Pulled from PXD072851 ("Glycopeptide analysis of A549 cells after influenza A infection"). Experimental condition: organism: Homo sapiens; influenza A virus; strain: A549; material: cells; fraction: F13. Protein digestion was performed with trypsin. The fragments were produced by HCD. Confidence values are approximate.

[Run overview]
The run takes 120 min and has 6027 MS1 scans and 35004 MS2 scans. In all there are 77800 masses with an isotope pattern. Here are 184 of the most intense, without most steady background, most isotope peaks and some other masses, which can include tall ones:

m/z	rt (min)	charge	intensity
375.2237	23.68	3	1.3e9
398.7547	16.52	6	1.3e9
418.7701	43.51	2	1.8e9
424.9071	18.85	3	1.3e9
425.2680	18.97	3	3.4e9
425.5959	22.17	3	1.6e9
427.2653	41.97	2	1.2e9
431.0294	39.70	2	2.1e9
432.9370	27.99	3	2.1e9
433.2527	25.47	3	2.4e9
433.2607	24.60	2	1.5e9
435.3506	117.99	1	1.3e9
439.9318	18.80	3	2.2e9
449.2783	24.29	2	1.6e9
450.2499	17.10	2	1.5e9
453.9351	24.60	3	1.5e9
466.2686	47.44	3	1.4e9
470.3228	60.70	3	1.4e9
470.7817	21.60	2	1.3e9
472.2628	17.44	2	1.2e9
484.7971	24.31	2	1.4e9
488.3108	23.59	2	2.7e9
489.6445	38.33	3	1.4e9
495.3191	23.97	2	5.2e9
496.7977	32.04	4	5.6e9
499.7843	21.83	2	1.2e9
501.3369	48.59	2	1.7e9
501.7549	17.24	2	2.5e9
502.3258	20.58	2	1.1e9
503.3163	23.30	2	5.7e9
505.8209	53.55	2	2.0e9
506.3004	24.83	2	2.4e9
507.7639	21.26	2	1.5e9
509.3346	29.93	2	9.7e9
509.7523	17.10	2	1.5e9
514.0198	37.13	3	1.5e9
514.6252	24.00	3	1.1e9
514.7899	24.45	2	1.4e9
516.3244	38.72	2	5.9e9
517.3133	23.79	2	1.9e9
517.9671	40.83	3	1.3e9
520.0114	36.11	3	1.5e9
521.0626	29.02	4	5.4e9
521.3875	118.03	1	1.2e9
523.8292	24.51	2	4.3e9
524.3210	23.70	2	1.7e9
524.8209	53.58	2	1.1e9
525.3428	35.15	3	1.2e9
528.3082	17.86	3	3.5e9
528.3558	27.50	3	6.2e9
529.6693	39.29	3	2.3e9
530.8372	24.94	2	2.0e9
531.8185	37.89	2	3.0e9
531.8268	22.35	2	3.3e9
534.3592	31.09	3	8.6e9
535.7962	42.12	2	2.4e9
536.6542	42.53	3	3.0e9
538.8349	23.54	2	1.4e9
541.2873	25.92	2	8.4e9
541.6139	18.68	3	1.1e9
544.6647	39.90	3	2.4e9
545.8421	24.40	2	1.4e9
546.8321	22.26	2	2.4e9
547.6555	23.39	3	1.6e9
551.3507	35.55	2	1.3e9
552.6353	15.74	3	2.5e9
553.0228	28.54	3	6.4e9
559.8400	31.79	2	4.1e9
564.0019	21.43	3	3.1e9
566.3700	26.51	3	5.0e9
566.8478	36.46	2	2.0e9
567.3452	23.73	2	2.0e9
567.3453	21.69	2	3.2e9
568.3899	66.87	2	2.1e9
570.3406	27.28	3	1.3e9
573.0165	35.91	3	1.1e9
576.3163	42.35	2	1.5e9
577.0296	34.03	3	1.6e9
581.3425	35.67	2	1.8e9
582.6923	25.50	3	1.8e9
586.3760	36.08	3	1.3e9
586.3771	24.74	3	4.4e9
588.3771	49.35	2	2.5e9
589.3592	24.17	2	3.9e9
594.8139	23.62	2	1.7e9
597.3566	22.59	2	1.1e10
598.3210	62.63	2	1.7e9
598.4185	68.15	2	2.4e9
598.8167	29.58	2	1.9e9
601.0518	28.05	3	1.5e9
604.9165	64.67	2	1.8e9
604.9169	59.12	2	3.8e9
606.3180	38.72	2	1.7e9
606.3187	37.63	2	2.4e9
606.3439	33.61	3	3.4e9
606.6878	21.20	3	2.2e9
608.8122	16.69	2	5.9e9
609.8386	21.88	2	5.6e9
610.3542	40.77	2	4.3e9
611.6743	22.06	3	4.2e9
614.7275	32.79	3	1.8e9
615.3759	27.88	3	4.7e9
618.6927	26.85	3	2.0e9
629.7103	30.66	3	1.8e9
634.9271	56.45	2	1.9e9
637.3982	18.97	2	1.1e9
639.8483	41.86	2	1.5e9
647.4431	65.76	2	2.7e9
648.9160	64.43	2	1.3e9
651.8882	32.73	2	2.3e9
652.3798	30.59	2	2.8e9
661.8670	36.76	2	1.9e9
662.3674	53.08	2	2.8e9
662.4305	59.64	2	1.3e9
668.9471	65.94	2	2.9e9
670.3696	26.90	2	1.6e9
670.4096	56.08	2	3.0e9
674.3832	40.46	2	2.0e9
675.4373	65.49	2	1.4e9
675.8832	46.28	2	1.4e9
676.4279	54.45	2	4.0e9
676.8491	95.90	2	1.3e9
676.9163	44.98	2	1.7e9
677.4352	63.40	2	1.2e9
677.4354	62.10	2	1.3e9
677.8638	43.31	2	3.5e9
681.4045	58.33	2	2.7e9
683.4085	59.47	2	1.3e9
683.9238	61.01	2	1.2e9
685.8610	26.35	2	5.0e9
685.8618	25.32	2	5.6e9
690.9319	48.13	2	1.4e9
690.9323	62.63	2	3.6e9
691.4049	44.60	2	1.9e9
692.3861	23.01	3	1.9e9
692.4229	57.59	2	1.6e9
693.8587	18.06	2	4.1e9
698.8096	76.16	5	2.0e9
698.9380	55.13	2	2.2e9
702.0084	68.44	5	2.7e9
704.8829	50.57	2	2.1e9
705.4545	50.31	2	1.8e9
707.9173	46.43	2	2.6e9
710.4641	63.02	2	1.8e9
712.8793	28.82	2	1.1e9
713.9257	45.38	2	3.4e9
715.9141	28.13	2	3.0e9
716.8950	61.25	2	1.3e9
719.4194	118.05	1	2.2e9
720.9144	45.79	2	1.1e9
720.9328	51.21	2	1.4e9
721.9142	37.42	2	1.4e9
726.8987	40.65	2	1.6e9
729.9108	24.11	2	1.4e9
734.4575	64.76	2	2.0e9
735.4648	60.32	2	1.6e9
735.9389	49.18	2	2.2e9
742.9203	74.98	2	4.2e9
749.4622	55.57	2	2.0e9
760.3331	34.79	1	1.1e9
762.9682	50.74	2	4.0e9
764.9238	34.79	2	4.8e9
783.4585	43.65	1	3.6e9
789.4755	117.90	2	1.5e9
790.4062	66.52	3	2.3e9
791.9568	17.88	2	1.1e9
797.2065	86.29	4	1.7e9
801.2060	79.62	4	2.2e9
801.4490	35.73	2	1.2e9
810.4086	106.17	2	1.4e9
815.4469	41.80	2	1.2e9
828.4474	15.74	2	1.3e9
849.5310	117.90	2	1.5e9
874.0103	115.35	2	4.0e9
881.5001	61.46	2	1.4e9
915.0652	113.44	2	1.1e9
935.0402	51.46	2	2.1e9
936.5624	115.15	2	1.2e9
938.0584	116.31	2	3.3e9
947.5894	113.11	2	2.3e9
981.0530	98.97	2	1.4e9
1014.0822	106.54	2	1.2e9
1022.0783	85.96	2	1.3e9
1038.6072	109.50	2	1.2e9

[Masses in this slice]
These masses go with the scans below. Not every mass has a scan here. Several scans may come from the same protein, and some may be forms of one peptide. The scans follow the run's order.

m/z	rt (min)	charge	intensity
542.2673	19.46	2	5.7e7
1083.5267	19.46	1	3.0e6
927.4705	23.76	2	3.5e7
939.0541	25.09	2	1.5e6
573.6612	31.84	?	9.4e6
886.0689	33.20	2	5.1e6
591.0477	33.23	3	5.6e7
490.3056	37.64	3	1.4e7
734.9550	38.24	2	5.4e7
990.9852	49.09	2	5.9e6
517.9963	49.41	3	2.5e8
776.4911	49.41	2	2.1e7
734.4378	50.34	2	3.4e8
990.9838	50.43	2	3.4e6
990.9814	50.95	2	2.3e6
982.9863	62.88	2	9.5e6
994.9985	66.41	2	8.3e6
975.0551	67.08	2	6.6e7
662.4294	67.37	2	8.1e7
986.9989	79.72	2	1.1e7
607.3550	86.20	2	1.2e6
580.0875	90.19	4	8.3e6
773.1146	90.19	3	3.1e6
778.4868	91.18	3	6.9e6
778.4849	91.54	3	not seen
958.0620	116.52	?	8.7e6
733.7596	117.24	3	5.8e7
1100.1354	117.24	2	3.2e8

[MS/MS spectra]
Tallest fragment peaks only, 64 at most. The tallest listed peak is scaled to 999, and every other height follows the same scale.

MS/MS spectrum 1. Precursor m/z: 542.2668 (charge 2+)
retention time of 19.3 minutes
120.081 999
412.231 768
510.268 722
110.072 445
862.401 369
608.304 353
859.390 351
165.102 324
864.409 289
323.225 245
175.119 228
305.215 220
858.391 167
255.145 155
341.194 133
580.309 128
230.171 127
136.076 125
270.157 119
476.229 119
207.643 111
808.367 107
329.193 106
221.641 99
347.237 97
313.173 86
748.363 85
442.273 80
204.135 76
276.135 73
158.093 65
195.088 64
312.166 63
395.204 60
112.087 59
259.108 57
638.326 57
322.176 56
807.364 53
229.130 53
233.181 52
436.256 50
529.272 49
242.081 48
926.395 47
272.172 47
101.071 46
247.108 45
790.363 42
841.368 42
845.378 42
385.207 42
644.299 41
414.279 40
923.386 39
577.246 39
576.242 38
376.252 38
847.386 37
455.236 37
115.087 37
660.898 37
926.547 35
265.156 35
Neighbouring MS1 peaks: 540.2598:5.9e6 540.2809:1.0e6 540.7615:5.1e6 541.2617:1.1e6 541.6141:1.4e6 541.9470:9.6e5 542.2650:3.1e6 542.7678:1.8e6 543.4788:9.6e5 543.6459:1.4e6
Assignments: immonium R-NH3 at 112.087; y1-NH3 at 158.093; y1 at 175.119; y2-NH3 at 255.145; y2 at 272.172; intact tag at 305.215; y3-NH3 at 312.166; y3 at 329.193; y4-CH4SO at 412.231; b1 at 436.256; y4 at 476.229; parent-CH4SO++ at 510.268; a3 at 580.309; b3 at 608.304; b5-CH4SO at 748.363
Suggested sequence: [TMTpro]-MGDM[Oxidation]GPR
Probability correct: 0.90
Source protein: Paraspeckle component 1 (PSPC1, Q8WXF1)

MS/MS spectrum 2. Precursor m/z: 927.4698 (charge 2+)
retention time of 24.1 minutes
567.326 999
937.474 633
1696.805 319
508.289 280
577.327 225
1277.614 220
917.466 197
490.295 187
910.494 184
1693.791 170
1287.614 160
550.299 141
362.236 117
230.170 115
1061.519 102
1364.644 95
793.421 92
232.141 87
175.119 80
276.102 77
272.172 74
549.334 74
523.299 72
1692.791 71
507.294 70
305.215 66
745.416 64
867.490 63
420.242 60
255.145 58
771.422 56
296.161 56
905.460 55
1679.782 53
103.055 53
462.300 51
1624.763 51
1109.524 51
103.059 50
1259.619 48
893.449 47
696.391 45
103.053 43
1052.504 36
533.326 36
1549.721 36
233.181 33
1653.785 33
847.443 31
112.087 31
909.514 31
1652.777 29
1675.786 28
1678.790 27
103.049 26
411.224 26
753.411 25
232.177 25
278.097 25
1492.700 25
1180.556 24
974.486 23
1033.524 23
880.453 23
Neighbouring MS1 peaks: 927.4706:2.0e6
Assignments: immonium R-NH3 at 112.087; y1 at 175.119; y2-NH3 at 255.145; y2 at 272.172; int. PPT at 296.161; intact tag at 305.215; b1 at 362.236; a2 at 462.300; b2 at 490.295; a3 at 549.334; y5-NH3 at 550.299; y5 at 567.326; b3 at 577.327; b5 at 745.416; y7 at 793.421; y8 at 880.453; b7 at 917.466; y9 at 937.474; b8 at 974.486; a9 at 1033.524; y10 at 1052.504; b9 at 1061.519; y11 at 1109.524; y12 at 1180.556; a11 at 1259.619; y13 at 1277.614; b11 at 1287.614; y14 at 1364.644; y15 at 1492.700
Suggested sequence: [TMTpro]-GQSPAGDGSPEPPTPR
Probability correct: 0.99
Source protein: Nucleolar protein 6 (NOL6, Q9H6R4)

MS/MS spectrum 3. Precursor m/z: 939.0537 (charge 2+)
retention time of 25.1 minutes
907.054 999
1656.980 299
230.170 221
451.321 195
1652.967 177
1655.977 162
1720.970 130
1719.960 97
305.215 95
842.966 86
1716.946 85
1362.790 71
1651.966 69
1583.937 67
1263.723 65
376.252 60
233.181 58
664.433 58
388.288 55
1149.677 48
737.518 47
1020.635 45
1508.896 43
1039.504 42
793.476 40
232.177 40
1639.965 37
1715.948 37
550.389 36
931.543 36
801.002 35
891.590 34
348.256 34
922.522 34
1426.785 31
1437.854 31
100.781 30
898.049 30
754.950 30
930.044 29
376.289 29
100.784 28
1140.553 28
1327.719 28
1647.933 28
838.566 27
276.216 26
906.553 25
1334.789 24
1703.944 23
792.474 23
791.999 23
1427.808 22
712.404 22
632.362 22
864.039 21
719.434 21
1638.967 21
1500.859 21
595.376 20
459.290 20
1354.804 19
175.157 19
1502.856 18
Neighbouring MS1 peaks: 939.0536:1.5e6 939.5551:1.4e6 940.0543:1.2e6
Assignments: intact tag at 305.215; a1 at 348.256; b1 at 376.252; y1 at 451.321; b2-CH4SO at 459.290; y2 at 550.389; y3 at 664.433; y4 at 793.476; b3-CH4SO at 891.590; parent-CH4SO++ at 907.054; y5 at 922.522; parent-H2O++ at 930.044; b4-CH4SO at 1020.635; b5-CH4SO at 1149.677; b6-CH4SO at 1263.723; b6 at 1327.719; b7-CH4SO at 1362.790; b7 at 1426.785; y7-CH4SO at 1437.854
Suggested sequence: [TMTpro]-AM[Oxidation]K[TMTpro]EENVK[TMTpro]
Probability correct: 0.90
Source protein: Carbamoyl-phosphate synthase [ammonia], mitochondrial (CPS1, P31327)

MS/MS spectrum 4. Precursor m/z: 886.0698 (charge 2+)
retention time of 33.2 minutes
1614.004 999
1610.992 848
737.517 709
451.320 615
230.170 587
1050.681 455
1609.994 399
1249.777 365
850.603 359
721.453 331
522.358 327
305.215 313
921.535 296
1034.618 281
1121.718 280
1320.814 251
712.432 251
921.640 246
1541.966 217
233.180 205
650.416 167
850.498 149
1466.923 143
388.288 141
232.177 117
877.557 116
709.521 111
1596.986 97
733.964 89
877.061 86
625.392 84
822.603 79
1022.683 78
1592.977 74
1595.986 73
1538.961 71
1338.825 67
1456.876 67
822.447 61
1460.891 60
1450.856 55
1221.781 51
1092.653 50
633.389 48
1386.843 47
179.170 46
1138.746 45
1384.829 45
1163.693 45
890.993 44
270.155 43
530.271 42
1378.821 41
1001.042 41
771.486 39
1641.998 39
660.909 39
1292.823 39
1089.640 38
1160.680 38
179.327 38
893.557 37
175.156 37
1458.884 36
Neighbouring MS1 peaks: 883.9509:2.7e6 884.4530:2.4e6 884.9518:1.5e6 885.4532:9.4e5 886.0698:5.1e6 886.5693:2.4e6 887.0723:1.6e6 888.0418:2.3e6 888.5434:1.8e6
Assignments: intact tag at 305.215; y1 at 451.320; y2 at 522.358; b6++ at 625.392; y3-NH3 at 633.389; y3 at 650.416; b7++ at 660.909; a1 at 709.521; y4 at 721.453; b1 at 737.517; a2 at 822.603; y5 at 850.498; b2 at 850.603; parent-H2O++ at 877.061; parent-NH3++ at 877.557; y6 at 921.535; b3 at 921.640; a4 at 1022.683; y7 at 1034.618; b4 at 1050.681; b5 at 1121.718; a6 at 1221.781; b6 at 1249.777; a7 at 1292.823; b7 at 1320.814
Suggested sequence: [TMTpro]-K[TMTpro]IAEAQAK[TMTpro]
Probability correct: 0.99
Source protein: Arginine and glutamate-rich protein 1 (ARGLU1, Q9NWB6)

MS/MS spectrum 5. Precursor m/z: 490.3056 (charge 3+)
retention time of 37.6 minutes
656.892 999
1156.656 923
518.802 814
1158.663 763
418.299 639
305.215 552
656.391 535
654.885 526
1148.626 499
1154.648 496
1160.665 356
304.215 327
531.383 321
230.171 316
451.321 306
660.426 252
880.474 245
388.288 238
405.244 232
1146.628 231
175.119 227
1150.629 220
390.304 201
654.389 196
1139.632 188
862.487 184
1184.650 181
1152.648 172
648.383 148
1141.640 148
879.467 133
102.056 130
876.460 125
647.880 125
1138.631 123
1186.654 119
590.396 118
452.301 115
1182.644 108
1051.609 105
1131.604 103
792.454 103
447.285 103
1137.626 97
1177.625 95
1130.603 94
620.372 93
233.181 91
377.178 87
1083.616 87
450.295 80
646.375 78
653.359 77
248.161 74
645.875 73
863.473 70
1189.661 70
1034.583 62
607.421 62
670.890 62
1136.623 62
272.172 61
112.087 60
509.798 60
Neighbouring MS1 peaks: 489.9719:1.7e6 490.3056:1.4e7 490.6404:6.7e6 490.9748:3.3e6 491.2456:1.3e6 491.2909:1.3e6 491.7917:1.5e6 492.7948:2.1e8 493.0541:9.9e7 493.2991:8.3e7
Assignments: immonium E at 102.056; immonium R-NH3 at 112.087; y2++ at 304.215; intact tag at 305.215; a1 at 390.304; y4++ at 405.244; b1 at 418.299; y1 at 451.321; b6++ at 509.798; b2 at 531.383; y2-NH3 at 590.396; y2 at 607.421; b3 at 660.426; y4-NH3 at 792.454; b5 at 862.487; y6-NH3 at 1034.583; y6 at 1051.609
Suggested sequence: [TMTpro]-ILESDRK[TMTpro]
Probability correct: 0.99
Source protein: Carbamoyl-phosphate synthase [ammonia], mitochondrial (CPS1, P31327)

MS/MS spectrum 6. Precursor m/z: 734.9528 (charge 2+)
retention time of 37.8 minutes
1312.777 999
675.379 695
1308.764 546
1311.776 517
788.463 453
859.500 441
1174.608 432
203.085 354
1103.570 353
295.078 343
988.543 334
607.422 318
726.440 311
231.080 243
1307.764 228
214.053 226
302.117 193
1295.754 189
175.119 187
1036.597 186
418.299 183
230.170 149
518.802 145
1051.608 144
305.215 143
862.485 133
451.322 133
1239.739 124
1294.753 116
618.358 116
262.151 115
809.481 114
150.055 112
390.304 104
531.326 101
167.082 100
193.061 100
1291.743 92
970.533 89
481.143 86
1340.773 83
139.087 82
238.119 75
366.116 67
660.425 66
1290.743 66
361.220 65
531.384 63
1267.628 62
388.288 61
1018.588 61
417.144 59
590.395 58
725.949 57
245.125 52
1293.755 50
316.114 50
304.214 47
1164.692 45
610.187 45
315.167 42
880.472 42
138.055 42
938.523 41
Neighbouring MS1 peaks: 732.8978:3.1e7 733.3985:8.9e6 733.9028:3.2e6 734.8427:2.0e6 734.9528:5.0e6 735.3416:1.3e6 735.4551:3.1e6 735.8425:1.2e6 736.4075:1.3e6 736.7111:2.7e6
The same neutral mass as scan 5, at another charge and at about the same time. The peaks in common include scan 5's b1, b2, b3, b5, y1, y2 and y6.
Assignments: intact tag at 305.215; a1 at 390.304; b1 at 418.299; y1 at 451.322; b2 at 531.384; y2-NH3 at 590.395; y2 at 607.422; b3 at 660.425; parent-H2O++ at 725.949; parent-NH3++ at 726.440; y4 at 809.481; b5 at 862.485; y5 at 938.523; b6 at 1018.588; y6 at 1051.608
Suggested sequence: [TMTpro]-ILESDRK[TMTpro]
Probability correct: 0.98
Source protein: Carbamoyl-phosphate synthase [ammonia], mitochondrial (CPS1, P31327)

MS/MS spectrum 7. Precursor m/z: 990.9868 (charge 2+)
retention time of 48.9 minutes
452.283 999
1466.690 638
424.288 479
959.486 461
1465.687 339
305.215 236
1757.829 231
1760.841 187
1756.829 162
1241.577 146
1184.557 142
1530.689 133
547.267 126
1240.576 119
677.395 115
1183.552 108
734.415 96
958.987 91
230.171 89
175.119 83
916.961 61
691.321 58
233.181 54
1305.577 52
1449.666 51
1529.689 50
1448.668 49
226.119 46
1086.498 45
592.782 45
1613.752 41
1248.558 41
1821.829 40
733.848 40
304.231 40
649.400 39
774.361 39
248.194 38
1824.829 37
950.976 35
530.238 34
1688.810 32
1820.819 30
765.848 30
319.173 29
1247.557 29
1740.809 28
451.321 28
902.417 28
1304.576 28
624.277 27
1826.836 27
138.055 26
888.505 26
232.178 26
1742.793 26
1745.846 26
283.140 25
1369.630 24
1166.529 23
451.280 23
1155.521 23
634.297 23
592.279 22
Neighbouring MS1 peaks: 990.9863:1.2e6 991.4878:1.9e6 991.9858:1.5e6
Assignments: y1 at 175.119; int. PQG at 283.140; intact tag at 305.215; y3 at 319.173; a1 at 424.288; b1 at 452.283; y5-NH3 at 530.238; y5 at 547.267; y12-CH4SO++ at 592.279; y12++ at 624.277; y6 at 634.297; a3 at 649.400; b3 at 677.395; y7 at 691.321; b4 at 734.415; y8-CH4SO at 774.361; y9-CH4SO at 902.417; parent-CH4SO++ at 958.987; y11-CH4SO at 1086.498; y12-CH4SO at 1183.552; y12-CH4SO isotope at 1184.557; y13-CH4SO at 1240.576; y13-CH4SO isotope at 1241.577; y12 at 1247.557; y12 isotope at 1248.558; y13 at 1304.576; y15-CH4SO at 1465.687; y15 at 1529.689
Suggested sequence: [TMTpro]-FPQGPPSQM[Oxidation]GSPMGSR
Probability correct: 0.99
Source protein: Paraspeckle component 1 (PSPC1, Q8WXF1)

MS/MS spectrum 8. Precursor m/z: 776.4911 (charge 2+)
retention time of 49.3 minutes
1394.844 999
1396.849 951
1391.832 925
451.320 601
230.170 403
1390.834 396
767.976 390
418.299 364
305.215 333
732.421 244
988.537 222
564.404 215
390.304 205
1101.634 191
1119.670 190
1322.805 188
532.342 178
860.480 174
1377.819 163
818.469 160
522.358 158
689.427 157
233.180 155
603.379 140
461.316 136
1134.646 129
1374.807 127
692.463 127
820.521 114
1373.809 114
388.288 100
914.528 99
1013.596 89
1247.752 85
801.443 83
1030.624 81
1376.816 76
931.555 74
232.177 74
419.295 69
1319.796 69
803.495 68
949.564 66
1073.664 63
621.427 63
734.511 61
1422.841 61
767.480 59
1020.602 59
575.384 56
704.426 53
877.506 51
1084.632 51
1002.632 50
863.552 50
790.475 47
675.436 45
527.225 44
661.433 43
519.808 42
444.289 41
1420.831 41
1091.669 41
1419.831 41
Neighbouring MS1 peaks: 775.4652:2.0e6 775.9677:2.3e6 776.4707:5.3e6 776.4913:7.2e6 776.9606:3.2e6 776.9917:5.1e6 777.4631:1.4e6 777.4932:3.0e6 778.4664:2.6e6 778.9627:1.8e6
Assignments: intact tag at 305.215; y1 at 451.320; b1 at 461.316; y2 at 522.358; y3 at 621.427; a3 at 661.433; b3 at 689.427; y4 at 734.511; parent-H2O++ at 767.480; parent-NH3++ at 767.976; a4 at 790.475; b4-NH3 at 801.443; b4 at 818.469; y5 at 863.552; b5-NH3 at 914.528; b5 at 931.555; a6 at 1002.632; b6-NH3 at 1013.596; b6 at 1030.624; b7-NH3 at 1084.632; y7 at 1091.669
Suggested sequence: [TMTpro]-RVEELVAK[TMTpro]
Probability correct: 0.99
Source protein: Arginine and glutamate-rich protein 1 (ARGLU1, Q9NWB6)

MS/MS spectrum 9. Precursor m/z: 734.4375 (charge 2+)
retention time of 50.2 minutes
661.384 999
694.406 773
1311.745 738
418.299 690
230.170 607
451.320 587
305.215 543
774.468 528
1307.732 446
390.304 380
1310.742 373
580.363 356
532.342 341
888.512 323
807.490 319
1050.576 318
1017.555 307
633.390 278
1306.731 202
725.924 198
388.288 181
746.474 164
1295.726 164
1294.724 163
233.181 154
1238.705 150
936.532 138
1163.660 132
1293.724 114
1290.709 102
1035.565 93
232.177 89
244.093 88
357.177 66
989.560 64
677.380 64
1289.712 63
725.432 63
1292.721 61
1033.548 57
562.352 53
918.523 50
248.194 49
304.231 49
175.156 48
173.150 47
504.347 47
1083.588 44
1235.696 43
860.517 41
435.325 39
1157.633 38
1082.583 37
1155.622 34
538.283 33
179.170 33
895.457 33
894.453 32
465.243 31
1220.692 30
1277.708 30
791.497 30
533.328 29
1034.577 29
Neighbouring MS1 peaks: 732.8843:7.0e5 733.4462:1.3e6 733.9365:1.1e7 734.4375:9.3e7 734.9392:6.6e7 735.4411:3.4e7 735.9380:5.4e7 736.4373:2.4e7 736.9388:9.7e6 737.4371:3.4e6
Assignments: int. NE at 244.093; intact tag at 305.215; int. NEI at 357.177; a1 at 390.304; b1 at 418.299; y1 at 451.320; a2 at 504.347; b2 at 532.342; y2-H2O at 562.352; y2 at 580.363; a3 at 633.390; b3 at 661.384; y3-NH3 at 677.380; y3 at 694.406; parent-H2O++ at 725.432; parent-NH3++ at 725.924; a4 at 746.474; b4 at 774.468; y4 at 807.490; a5 at 860.517; b5 at 888.512; y5-H2O at 918.523; y5 at 936.532; a6 at 989.560; b6 at 1017.555; y6-NH3 at 1033.548; y6 at 1050.576
Suggested sequence: [TMTpro]-LNEINEK[TMTpro]
Probability correct: 0.99
Source protein: Carbamoyl-phosphate synthase [ammonia], mitochondrial (CPS1, P31327)

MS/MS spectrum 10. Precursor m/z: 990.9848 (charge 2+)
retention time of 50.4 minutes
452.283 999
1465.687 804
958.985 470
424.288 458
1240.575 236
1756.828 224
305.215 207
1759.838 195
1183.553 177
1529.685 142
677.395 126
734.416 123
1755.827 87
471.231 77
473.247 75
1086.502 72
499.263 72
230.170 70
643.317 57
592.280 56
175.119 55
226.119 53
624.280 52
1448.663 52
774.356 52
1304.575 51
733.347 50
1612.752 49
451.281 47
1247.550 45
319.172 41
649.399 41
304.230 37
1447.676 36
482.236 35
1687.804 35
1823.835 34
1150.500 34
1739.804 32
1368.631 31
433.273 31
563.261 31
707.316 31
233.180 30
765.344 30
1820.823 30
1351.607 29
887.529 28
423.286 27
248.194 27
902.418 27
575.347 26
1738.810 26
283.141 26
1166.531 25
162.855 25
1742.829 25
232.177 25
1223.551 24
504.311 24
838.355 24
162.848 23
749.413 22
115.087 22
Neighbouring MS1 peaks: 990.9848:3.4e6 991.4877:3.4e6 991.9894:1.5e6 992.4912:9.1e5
Same precursor as scan 7, but 2 min later. A modification may sit on another residue here, which would move the fragments between the two sites. Shared peaks include that scan's b3, b4, y1, y3, y12, y12++, y13 and y15.
Assignments: y1 at 175.119; int. PQG at 283.141; intact tag at 305.215; y3 at 319.172; a1 at 424.288; b1 at 452.283; y5-CH4SO at 499.263; y5 at 563.261; y12-CH4SO++ at 592.280; y12++ at 624.280; y7-CH4SO at 643.317; a3 at 649.399; b3 at 677.395; y7 at 707.316; y15-CH4SO++ at 733.347; b4 at 734.416; y15++ at 765.344; y8-CH4SO at 774.356; y8 at 838.355; y9-CH4SO at 902.418; parent-CH4SO++ at 958.985; y11-CH4SO at 1086.502; y11 at 1150.500; y12-CH4SO at 1183.553; y13-CH4SO at 1240.575; y12 at 1247.550; y13 at 1304.575; y14-CH4SO at 1368.631; y15-CH4SO at 1465.687; y15 at 1529.685
Suggested sequence: [TMTpro]-FPQGPPSQMGSPM[Oxidation]GSR
Probability correct: 0.99
Source protein: Paraspeckle component 1 (PSPC1, Q8WXF1)

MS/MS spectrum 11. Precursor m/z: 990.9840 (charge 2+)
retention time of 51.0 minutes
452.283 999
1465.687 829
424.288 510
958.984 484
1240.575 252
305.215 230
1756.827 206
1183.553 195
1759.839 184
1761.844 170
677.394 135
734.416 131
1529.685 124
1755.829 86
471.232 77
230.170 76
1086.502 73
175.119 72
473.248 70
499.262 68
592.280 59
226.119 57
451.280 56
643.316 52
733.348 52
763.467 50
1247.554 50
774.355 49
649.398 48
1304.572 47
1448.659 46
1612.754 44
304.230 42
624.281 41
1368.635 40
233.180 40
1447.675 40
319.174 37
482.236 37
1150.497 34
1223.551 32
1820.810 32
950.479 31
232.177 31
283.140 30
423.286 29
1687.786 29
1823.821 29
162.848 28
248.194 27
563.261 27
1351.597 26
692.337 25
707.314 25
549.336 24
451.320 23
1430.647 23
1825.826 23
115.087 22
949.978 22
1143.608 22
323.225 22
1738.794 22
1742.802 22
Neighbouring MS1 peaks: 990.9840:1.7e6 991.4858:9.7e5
The same precursor as scan 10. Recurring here: scan 10's y3, y5, y7, y11, y12, y12++, y13 and y15.
Assignments: y1 at 175.119; int. PQG at 283.140; intact tag at 305.215; y3 at 319.174; a1 at 424.288; b1 at 452.283; y5-CH4SO at 499.262; b2 at 549.336; y5 at 563.261; y12-CH4SO++ at 592.280; y12++ at 624.281; y7-CH4SO at 643.316; a3 at 649.398; b3 at 677.394; y7 at 707.314; b4 at 734.416; y8-CH4SO at 774.355; parent-CH4SO++ at 958.984; y11-CH4SO at 1086.502; b8 at 1143.608; y11 at 1150.497; y12-CH4SO at 1183.553; y13-CH4SO at 1240.575; y12 at 1247.554; y13 at 1304.572; y14-CH4SO at 1368.635; y15-CH4SO at 1465.687; y15 at 1529.685
Suggested sequence: [TMTpro]-FPQGPPSQMGSPM[Oxidation]GSR
Probability correct: 0.99
Source protein: Paraspeckle component 1 (PSPC1, Q8WXF1)

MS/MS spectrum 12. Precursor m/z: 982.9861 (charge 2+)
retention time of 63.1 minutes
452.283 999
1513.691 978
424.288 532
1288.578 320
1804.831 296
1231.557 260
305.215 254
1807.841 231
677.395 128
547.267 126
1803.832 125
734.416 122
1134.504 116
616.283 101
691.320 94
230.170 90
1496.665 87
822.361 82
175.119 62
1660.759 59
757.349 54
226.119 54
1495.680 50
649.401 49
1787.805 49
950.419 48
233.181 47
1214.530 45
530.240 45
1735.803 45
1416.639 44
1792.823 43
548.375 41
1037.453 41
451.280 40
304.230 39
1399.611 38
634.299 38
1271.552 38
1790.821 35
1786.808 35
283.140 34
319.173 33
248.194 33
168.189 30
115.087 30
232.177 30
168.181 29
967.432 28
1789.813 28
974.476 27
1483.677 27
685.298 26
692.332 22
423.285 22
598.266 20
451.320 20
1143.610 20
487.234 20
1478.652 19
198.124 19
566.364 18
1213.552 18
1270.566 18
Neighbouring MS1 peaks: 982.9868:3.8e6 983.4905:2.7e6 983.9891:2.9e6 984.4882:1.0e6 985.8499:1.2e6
Relative to scan 11, this peptide measures about 16.00 Da lighter. Recurring here: that scan's b1, b3, b4, b8, y1 and y3. Shifted by that mass, divided by the ion's charge: scan 11's y5 to 547.267, y7 to 691.320, y11 to 1134.504, y12 to 1231.557, y12++ to 616.283.
Assignments: y1 at 175.119; int. PQ-CO at 198.124; int. PQ at 226.119; int. PQG at 283.140; intact tag at 305.215; y3 at 319.173; a1 at 424.288; b1 at 452.283; y5-NH3 at 530.240; y5 at 547.267; int. PPSQMG at 598.266; y12++ at 616.283; y6 at 634.299; a3 at 649.401; b3 at 677.395; y7 at 691.320; b4 at 734.416; y15++ at 757.349; y8 at 822.361; y9 at 950.419; parent-NH3++ at 974.476; y10 at 1037.453; y11 at 1134.504; b8 at 1143.610; y12-H2O at 1213.552; y12-NH3 at 1214.530; y12 at 1231.557; y13-H2O at 1270.566; y13-NH3 at 1271.552; y13 at 1288.578; y14-NH3 at 1399.611; y14 at 1416.639; y15-H2O at 1495.680; y15-NH3 at 1496.665; y15 at 1513.691
Suggested sequence: [TMTpro]-FPQGPPSQMGSPMGSR
Probability correct: 0.99
Source protein: Paraspeckle component 1 (PSPC1, Q8WXF1)

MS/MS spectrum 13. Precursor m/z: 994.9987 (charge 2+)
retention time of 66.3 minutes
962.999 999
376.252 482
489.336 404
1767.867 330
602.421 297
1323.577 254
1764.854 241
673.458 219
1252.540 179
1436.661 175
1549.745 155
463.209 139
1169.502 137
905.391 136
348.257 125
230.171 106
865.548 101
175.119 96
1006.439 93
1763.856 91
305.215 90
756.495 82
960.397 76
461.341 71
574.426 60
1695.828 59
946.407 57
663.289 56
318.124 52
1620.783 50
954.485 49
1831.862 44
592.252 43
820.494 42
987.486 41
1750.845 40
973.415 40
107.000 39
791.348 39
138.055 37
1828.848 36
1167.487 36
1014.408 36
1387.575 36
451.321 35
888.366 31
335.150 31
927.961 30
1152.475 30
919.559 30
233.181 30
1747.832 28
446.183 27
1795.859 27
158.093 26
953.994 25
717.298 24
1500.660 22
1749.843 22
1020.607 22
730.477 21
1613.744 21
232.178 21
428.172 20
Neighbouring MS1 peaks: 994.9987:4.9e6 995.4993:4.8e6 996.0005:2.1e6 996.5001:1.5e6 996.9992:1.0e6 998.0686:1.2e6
Assignments: y1-NH3 at 158.093; y1 at 175.119; intact tag at 305.215; y2-NH3 at 318.124; y2 at 335.150; a1 at 348.257; b1 at 376.252; y3-NH3 at 446.183; a2 at 461.341; y3 at 463.209; b2 at 489.336; a3 at 574.426; y4 at 592.252; b3 at 602.421; y5 at 663.289; b4 at 673.458; b5-CH4SO at 756.495; y6 at 791.348; b5 at 820.494; y7-NH3 at 888.366; y7 at 905.391; b6-CH4SO at 919.559; parent-CH4SO++ at 962.999; y8 at 1006.439; b7-CH4SO at 1020.607; y9-NH3 at 1152.475; y9 at 1169.502; y10-CH4SO at 1252.540; y11-CH4SO at 1323.577; y11 at 1387.575; y12-CH4SO at 1436.661; y12 at 1500.660; y13-CH4SO at 1549.745; y13 at 1613.744
Suggested sequence: [TMTpro]-ALLAM[Oxidation]YTNQAEQC[Carbamidomethyl]R
Probability correct: 0.99
Source protein: Signal recognition particle subunit SRP72 (SRP72, O76094)

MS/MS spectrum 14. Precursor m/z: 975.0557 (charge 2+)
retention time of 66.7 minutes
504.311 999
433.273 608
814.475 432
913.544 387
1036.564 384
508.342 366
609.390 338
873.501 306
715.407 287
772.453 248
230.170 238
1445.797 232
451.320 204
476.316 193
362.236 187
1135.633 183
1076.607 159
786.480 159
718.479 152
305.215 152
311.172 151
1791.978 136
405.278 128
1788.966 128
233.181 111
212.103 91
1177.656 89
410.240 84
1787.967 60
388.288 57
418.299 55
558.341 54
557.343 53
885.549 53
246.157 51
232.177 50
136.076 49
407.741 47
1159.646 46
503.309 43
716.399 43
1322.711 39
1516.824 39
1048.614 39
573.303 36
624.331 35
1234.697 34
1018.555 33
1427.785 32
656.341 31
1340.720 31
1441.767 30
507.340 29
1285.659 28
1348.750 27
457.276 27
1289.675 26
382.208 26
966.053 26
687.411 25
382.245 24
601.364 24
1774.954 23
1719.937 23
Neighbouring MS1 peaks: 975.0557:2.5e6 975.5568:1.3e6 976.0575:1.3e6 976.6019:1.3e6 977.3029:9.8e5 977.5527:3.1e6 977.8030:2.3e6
Assignments: immonium Y at 136.076; int. PN at 212.103; intact tag at 305.215; int. PNV at 311.172; b1 at 362.236; int. APNV at 382.208; a2 at 405.278; int. PNVV at 410.240; b2 at 433.273; y1 at 451.320; a3 at 476.316; b3 at 504.311; y2 at 508.342; int. PNVVY at 573.303; b4 at 601.364; y3 at 609.390; a5 at 687.411; b5 at 715.407; y4 at 772.453; a6 at 786.480; b6 at 814.475; y5 at 873.501; a7 at 885.549; b7 at 913.544; parent-H2O++ at 966.053; y6-H2O at 1018.555; y6 at 1036.564; a8 at 1048.614; b8 at 1076.607; y7 at 1135.633; b9-H2O at 1159.646; b9 at 1177.656; y8 at 1234.697; b10-H2O at 1322.711; b10 at 1340.720; y9 at 1348.750; y10-H2O at 1427.785; b11 at 1441.767; y10 at 1445.797; y11 at 1516.824
Suggested sequence: [TMTpro]-GAAPNVVYTYTGK[TMTpro]
Probability correct: 0.99
Source protein: Cleavage and polyadenylation specificity factor subunit 6 (CPSF6, Q16630)

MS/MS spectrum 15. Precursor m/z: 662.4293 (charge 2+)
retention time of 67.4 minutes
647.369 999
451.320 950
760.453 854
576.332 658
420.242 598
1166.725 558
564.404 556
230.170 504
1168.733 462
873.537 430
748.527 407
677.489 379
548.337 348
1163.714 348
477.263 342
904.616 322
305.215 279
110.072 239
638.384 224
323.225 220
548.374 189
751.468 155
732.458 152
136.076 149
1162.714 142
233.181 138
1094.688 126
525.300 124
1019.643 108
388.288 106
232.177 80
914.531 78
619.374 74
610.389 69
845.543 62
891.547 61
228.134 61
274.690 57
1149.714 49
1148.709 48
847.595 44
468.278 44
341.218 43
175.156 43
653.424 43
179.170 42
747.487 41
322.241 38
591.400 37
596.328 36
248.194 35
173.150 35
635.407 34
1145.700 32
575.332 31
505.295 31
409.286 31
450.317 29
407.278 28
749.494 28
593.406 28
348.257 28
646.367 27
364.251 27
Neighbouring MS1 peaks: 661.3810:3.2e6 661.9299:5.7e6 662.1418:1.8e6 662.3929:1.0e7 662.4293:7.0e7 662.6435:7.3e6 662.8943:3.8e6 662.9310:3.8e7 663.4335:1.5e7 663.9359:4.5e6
Assignments: int. GVA at 228.134; intact tag at 305.215; int. GVAL at 341.218; b1 at 420.242; y1 at 451.320; b2 at 477.263; a3 at 548.337; y2 at 564.404; b3 at 576.332; a4 at 619.374; b4 at 647.369; parent-H2O++ at 653.424; y3 at 677.489; a5 at 732.458; y4 at 748.527; b5 at 760.453; a6 at 845.543; y5 at 847.595; b6 at 873.537; y6 at 904.616
Suggested sequence: [TMTpro]-DGVALLK[TMTpro]
Probability correct: 0.99
Source protein: Nucleolar protein 6 (NOL6, Q9H6R4)

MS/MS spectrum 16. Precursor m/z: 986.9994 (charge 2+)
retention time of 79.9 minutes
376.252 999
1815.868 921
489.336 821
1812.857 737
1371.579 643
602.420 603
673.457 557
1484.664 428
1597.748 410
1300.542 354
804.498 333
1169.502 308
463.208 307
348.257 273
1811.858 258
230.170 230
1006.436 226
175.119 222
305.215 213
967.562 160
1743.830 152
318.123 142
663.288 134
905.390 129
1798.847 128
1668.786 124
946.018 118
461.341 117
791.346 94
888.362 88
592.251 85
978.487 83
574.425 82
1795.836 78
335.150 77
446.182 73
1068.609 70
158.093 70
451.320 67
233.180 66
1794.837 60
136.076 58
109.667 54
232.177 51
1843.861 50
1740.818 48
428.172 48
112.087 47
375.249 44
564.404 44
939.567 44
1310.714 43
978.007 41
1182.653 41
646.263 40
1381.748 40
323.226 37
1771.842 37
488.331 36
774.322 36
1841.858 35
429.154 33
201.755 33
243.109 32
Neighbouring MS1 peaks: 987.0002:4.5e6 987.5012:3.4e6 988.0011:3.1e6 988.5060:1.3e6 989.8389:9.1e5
Compared with scan 13, this peptide measures about 16.00 Da lighter. The peaks in common include scan 13's y2, y3, y4, y5, y6, y7, y8 and y9. Shifted by that mass: that scan's b5 to 804.498, y11 to 1371.579, y12 to 1484.664, y13 to 1597.748.
Assignments: immonium R-NH3 at 112.087; immonium Y at 136.076; y1-NH3 at 158.093; y1 at 175.119; int. NQ at 243.109; intact tag at 305.215; y2-NH3 at 318.123; y2 at 335.150; a1 at 348.257; b1 at 376.252; y3-NH3 at 446.182; a2 at 461.341; y3 at 463.208; b2 at 489.336; a3 at 574.425; y4 at 592.251; b3 at 602.420; y5-NH3 at 646.263; y5 at 663.288; b4 at 673.457; y6-NH3 at 774.322; y6 at 791.346; b5 at 804.498; y7-NH3 at 888.362; y7 at 905.390; a6 at 939.567; b6 at 967.562; parent-NH3++ at 978.487; y8 at 1006.436; b7 at 1068.609; y9 at 1169.502; b8 at 1182.653; y10 at 1300.542; b9 at 1310.714; y11 at 1371.579; b10 at 1381.748; y12 at 1484.664; y13 at 1597.748
Suggested sequence: [TMTpro]-ALLAMYTNQAEQC[Carbamidomethyl]R
Probability correct: 0.99
Source protein: Signal recognition particle subunit SRP72 (SRP72, O76094)

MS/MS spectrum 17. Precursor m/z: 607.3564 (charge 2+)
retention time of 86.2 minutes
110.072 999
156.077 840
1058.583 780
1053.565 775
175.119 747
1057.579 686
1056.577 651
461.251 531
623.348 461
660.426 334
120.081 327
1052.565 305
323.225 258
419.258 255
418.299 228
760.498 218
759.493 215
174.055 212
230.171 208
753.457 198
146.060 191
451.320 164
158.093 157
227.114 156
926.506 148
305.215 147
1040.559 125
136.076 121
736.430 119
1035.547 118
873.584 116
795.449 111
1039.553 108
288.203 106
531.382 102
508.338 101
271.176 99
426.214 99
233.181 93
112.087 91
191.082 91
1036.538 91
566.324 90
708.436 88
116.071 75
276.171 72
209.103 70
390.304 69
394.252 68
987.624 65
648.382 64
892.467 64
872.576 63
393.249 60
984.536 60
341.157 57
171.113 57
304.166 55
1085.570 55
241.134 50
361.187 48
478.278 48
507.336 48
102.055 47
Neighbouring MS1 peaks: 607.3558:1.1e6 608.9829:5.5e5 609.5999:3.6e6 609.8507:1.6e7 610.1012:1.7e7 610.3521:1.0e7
Assignments: immonium R-NH3 at 112.087; immonium F at 120.081; y1-NH3 at 158.093; y1 at 175.119; y2-NH3 at 271.176; y2 at 288.203; intact tag at 305.215; int. GIW[Trp->Kynurenin] at 361.187; b1 at 419.258; y3-NH3 at 461.251; y3 at 478.278; b2 at 566.324; b3 at 623.348; y5 at 648.382; a4 at 708.436; b4 at 736.430; y6 at 795.449; b5 at 926.506
Suggested sequence: [TMTpro]-NFGIW[Trp->Kynurenin]LR
Probability correct: 0.90
Source protein: Large ribosomal subunit protein eL20 (RPL18A, Q02543)

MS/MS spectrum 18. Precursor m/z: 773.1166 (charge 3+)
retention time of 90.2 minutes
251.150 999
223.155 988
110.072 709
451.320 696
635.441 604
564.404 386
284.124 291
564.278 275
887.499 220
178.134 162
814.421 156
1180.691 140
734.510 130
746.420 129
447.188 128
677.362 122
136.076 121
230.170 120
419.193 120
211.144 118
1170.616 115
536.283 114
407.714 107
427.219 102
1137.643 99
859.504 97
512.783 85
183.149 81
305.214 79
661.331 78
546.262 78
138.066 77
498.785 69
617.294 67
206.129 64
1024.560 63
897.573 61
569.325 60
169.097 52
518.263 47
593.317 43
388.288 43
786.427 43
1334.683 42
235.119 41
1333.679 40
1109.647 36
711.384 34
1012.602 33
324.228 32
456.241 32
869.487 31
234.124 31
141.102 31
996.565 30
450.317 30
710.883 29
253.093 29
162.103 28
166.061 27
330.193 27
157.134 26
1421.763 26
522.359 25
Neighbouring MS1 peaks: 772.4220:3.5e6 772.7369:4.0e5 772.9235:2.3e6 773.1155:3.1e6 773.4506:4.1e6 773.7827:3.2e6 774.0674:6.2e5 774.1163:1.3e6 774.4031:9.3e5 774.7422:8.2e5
Assignments: immonium H at 110.072; immonium Y at 136.076; int. PA-CO at 141.102; int. PA at 169.097; int. LP-CO at 183.149; int. LP at 211.144; a2 at 223.155; int. HP at 235.119; b2 at 251.150; int. DH at 253.093; int. PAD at 284.124; intact tag at 305.214; int. PII at 324.228; b3-H2O at 330.193; b7++ at 407.714; int. PTLD at 427.219; int. PADY at 447.188; y1 at 451.320; b8++ at 456.241; b9++ at 512.783; int. PTLDH at 564.278; y2 at 564.404; b10++ at 569.325; int. PADYVA at 617.294; y3 at 635.441; int. PTLDHP at 661.331; b6 at 677.362; b13++ at 710.883; b13++ isotope at 711.384; y4 at 734.510; a7 at 786.427; b7 at 814.421; y5 at 897.573; a9 at 996.565; y6 at 1012.602; b9 at 1024.560; a10 at 1109.647; b10 at 1137.643; y8 at 1180.691
Suggested sequence: HLPTLDHPIIPADYVAIK[TMTpro]
Probability correct: 0.95
Source protein: Carbamoyl-phosphate synthase [ammonia], mitochondrial (CPS1, P31327)

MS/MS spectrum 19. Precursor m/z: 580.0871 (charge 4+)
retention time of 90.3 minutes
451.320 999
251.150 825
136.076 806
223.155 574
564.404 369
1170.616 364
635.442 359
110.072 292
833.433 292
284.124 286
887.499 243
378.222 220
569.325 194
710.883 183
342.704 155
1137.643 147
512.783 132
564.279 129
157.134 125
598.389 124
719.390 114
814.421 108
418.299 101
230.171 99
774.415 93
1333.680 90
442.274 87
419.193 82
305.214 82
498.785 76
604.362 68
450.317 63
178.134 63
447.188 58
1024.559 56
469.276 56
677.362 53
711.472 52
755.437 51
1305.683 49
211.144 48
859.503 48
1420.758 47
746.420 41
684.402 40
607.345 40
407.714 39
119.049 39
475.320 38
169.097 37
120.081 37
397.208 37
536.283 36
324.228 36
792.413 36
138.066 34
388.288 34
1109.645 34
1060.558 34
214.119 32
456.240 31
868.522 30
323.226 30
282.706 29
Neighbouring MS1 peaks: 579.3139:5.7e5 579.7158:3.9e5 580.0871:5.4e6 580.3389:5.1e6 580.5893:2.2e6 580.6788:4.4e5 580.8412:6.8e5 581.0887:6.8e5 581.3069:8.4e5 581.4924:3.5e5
The same neutral mass as scan 18, at another charge and at about the same time. Recurring here: scan 18's b9, b9++, b10, b10++, b13++, y1, y2 and y3.
Assignments: immonium H at 110.072; immonium Y at 136.076; int. PA at 169.097; int. LP at 211.144; a2 at 223.155; b2 at 251.150; y2++ at 282.706; int. PAD at 284.124; intact tag at 305.214; int. PII at 324.228; int. IPAD at 397.208; b7++ at 407.714; int. PADY at 447.188; y1 at 451.320; b8++ at 456.240; b9++ at 512.783; int. PTLDH at 564.279; y2 at 564.404; b10++ at 569.325; int. PIIPAD at 607.345; y3 at 635.442; b6 at 677.362; b13++ at 710.883; b14++ at 792.413; b7 at 814.421; b9 at 1024.559; a10 at 1109.645; b10 at 1137.643; b13 at 1420.758
Suggested sequence: HLPTLDHPIIPADYVAIK[TMTpro]
Probability correct: 0.98
Source protein: Carbamoyl-phosphate synthase [ammonia], mitochondrial (CPS1, P31327)

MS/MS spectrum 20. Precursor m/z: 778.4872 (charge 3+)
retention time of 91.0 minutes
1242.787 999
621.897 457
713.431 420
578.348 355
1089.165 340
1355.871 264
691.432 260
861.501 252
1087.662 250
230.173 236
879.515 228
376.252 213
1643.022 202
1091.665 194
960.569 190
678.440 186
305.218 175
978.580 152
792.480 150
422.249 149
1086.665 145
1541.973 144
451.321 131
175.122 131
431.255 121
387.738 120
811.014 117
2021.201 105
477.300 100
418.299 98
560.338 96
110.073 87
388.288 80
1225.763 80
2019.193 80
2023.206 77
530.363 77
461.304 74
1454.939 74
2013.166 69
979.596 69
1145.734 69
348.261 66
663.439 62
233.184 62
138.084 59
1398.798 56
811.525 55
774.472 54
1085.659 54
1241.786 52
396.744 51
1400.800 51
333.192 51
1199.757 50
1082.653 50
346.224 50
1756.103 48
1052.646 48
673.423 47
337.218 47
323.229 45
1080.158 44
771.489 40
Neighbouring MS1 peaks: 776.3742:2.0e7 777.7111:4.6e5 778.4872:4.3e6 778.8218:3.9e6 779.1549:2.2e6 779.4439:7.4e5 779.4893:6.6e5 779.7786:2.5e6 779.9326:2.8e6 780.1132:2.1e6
Assignments: y1 at 175.122; y3 at 333.192; a1 at 348.261; b1 at 376.252; b2 at 477.300; int. PK[TMTpro] at 530.363; b3-H2O at 560.338; b3 at 578.348; y9++ at 621.897; a4 at 663.439; b4-H2O at 673.423; y10++ at 678.440; b4 at 691.432; y7 at 713.431; y12++ at 771.489; b5-H2O at 774.472; b5 at 792.480; b10++ at 811.014; b6-H2O at 861.501; b6 at 879.515; b7-H2O at 960.569; b7 at 978.580; y16++ at 979.596; b8 at 1091.665; y8 at 1145.734; y9-NH3 at 1225.763; y9 at 1242.787; y10 at 1355.871; y11 at 1454.939; y12 at 1541.973; y13 at 1643.022; y14 at 1756.103
Suggested sequence: [TMTpro]-ATTITSVLPK[TMTpro]PALVASR
Probability correct: 0.99
Source protein: Carbamoyl-phosphate synthase [ammonia], mitochondrial (CPS1, P31327)

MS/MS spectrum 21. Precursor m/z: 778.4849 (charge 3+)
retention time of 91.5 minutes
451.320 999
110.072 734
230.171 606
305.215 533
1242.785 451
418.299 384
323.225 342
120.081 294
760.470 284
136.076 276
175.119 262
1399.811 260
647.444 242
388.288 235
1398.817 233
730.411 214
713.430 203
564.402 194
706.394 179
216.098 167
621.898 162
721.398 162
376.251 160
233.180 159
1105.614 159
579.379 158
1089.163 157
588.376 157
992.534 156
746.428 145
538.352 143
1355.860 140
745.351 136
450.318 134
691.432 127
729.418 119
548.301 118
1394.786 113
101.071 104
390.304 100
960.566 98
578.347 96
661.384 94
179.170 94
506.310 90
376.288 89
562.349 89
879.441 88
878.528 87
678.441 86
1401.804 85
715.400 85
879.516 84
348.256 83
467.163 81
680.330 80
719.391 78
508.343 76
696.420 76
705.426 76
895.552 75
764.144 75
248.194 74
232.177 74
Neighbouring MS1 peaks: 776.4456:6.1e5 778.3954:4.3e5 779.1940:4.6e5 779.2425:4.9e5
The same precursor as scan 20. The peaks in common include scan 20's b4, b6, y1, y7, y9, y9++, y10 and y10++.
Assignments: y1 at 175.119; intact tag at 305.215; a1 at 348.256; b1 at 376.251; b3 at 578.347; y9++ at 621.898; y10++ at 678.441; b4 at 691.432; y7 at 713.430; b6 at 879.516; b7-H2O at 960.566; y9 at 1242.785; y10 at 1355.860
Suggested sequence: [TMTpro]-ATTITSVLPK[TMTpro]PALVASR
Probability correct: 0.99
Source protein: Carbamoyl-phosphate synthase [ammonia], mitochondrial (CPS1, P31327)

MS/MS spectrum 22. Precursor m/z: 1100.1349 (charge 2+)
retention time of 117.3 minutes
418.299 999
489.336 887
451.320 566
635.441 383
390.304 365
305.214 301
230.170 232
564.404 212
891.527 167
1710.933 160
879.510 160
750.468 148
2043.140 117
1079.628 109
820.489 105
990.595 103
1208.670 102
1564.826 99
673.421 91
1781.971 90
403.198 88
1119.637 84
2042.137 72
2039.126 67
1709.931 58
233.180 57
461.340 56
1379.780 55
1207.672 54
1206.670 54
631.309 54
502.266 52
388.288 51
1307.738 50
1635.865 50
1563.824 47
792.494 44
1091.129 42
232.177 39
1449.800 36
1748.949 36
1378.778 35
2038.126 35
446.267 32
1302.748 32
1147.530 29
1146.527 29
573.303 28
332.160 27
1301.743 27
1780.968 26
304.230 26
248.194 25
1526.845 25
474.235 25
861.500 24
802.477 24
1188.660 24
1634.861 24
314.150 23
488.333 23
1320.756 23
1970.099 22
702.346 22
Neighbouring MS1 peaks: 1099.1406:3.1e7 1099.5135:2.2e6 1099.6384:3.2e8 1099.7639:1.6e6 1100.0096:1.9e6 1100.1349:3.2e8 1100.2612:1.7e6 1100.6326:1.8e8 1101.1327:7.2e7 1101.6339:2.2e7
Assignments: intact tag at 305.214; int. PSF-H2O at 314.150; int. PSF at 332.160; a1 at 390.304; int. APSF at 403.198; b1 at 418.299; y1 at 451.320; a2 at 461.340; b2 at 489.336; int. PSFAV at 502.266; y2 at 564.404; int. PSFAVE at 631.309; y3 at 635.441; b4 at 673.421; y4 at 750.468; a5 at 792.494; b5-H2O at 802.477; b5 at 820.489; y5-H2O at 861.500; y5 at 879.510; b6 at 891.527; b7 at 990.595; y7 at 1079.628; b8 at 1119.637; b9-H2O at 1188.660; b9 at 1206.670; b9 isotope at 1207.672; y8 at 1208.670; b10-H2O at 1301.743; b10-H2O isotope at 1302.748; y9 at 1307.738; y10 at 1378.778; y10 isotope at 1379.780; b12 at 1563.824; b12 isotope at 1564.826; b13 at 1634.861; b13 isotope at 1635.865; y13 at 1709.931; y13 isotope at 1710.933; y14 at 1780.968; y14 isotope at 1781.971
Suggested sequence: [TMTpro]-IAPSFAVESIEDALK[TMTpro] isolated at M+1
Probability correct: 0.99
Source protein: Carbamoyl-phosphate synthase [ammonia], mitochondrial (CPS1, P31327)

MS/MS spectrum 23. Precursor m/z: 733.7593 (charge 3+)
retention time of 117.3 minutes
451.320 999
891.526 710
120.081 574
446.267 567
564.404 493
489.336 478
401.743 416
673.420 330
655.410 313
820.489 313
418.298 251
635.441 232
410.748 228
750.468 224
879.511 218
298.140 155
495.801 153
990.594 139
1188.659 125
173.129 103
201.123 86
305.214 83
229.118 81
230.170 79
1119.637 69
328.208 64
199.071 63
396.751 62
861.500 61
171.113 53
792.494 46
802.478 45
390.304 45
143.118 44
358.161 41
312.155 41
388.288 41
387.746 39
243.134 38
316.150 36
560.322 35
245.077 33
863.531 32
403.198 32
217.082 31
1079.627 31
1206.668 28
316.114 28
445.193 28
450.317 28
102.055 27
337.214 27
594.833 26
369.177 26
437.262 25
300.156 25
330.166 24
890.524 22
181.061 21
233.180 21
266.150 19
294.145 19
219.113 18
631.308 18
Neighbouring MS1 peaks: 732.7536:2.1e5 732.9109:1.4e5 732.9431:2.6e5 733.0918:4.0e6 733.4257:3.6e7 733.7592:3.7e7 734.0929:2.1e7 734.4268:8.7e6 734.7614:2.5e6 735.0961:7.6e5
Assignments: immonium E at 102.055; immonium F at 120.081; int. AV-CO at 143.118; int. AV at 171.113; int. SI-CO at 173.129; int. ES-H2O at 199.071; int. SI at 201.123; int. ES at 217.082; int. FA at 219.113; int. VE at 229.118; int. IE at 243.134; int. ED at 245.077; int. VES-H2O at 298.140; int. AVE at 300.156; intact tag at 305.214; int. ESI-H2O at 312.155; int. EDA at 316.114; int. VES at 316.150; int. ESI at 330.166; int. IED at 358.161; a1 at 390.304; int. APSF at 403.198; b1 at 418.298; int. SIED at 445.193; y1 at 451.320; b2 at 489.336; y2 at 564.404; int. PSFAVE at 631.308; y3 at 635.441; b4-H2O at 655.410; b4 at 673.420; y4 at 750.468; a5 at 792.494; b5-H2O at 802.478; b5 at 820.489; y5-H2O at 861.500; a6 at 863.531; y5 at 879.511; b6 at 891.526; b7 at 990.594; y7 at 1079.627; b8 at 1119.637; b9-H2O at 1188.659; b9 at 1206.668
Suggested sequence: [TMTpro]-IAPSFAVESIEDALK[TMTpro] isolated at M+1
Probability correct: 0.99
Source protein: Carbamoyl-phosphate synthase [ammonia], mitochondrial (CPS1, P31327)

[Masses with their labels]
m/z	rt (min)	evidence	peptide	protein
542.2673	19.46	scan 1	[TMTpro]-MGDM[Oxidation]GPR	PSPC1
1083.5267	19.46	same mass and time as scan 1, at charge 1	[TMTpro]-MGDM[Oxidation]GPR	PSPC1
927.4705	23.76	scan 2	[TMTpro]-GQSPAGDGSPEPPTPR	NOL6
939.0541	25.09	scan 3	[TMTpro]-AM[Oxidation]K[TMTpro]EENVK[TMTpro]	CPS1
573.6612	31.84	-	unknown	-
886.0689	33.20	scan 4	[TMTpro]-K[TMTpro]IAEAQAK[TMTpro]	ARGLU1
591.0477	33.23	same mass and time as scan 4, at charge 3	[TMTpro]-K[TMTpro]IAEAQAK[TMTpro]	ARGLU1
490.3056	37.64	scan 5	[TMTpro]-ILESDRK[TMTpro]	CPS1
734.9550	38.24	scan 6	[TMTpro]-ILESDRK[TMTpro]	CPS1
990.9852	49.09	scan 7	[TMTpro]-FPQGPPSQM[Oxidation]GSPMGSR	PSPC1
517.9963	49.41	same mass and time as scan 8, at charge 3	[TMTpro]-RVEELVAK[TMTpro]	ARGLU1
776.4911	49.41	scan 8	[TMTpro]-RVEELVAK[TMTpro]	ARGLU1
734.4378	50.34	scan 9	[TMTpro]-LNEINEK[TMTpro]	CPS1
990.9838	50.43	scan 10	[TMTpro]-FPQGPPSQMGSPM[Oxidation]GSR	PSPC1
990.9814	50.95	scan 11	[TMTpro]-FPQGPPSQMGSPM[Oxidation]GSR	PSPC1
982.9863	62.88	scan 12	[TMTpro]-FPQGPPSQMGSPMGSR	PSPC1
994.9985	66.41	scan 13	[TMTpro]-ALLAM[Oxidation]YTNQAEQC[Carbamidomethyl]R	SRP72
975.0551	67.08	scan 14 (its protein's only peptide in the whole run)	[TMTpro]-GAAPNVVYTYTGK[TMTpro]	CPSF6 (rests on one peptide)
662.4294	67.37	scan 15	[TMTpro]-DGVALLK[TMTpro]	NOL6
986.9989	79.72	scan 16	[TMTpro]-ALLAMYTNQAEQC[Carbamidomethyl]R	SRP72
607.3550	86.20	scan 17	[TMTpro]-NFGIW[Trp->Kynurenin]LR	RPL18A
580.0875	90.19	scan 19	HLPTLDHPIIPADYVAIK[TMTpro]	CPS1
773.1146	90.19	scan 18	HLPTLDHPIIPADYVAIK[TMTpro]	CPS1
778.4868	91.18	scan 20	[TMTpro]-ATTITSVLPK[TMTpro]PALVASR	CPS1
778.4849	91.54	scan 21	[TMTpro]-ATTITSVLPK[TMTpro]PALVASR	CPS1
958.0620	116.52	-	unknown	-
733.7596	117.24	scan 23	[TMTpro]-IAPSFAVESIEDALK[TMTpro] isolated at M+1	CPS1
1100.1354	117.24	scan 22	[TMTpro]-IAPSFAVESIEDALK[TMTpro] isolated at M+1	CPS1

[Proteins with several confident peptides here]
- Scans 1, 7, 10, 11 and 12: 2 peptides of Paraspeckle component 1 (PSPC1, Q8WXF1). These scans cover residues 393-399 and 467-482 of its 523 residues.
- Scans 2 and 15: 2 peptides of Nucleolar protein 6 (NOL6, Q9H6R4). These scans cover residues 281-296 and 326-332 of its 1146 residues.
- Scans 3, 5, 6, 9, 18, 19, 20, 21, 22 and 23: 6 peptides of Carbamoyl-phosphate synthase [ammonia], mitochondrial (CPS1, P31327). These scans cover residues 281-287, 403-419, 451-458, 554-575 and 1292-1309 of its 1500 residues.
- Scans 4 and 8: 2 peptides of Arginine and glutamate-rich protein 1 (ARGLU1, Q9NWB6). These scans cover residues 133-140 and 211-218 of its 273 residues.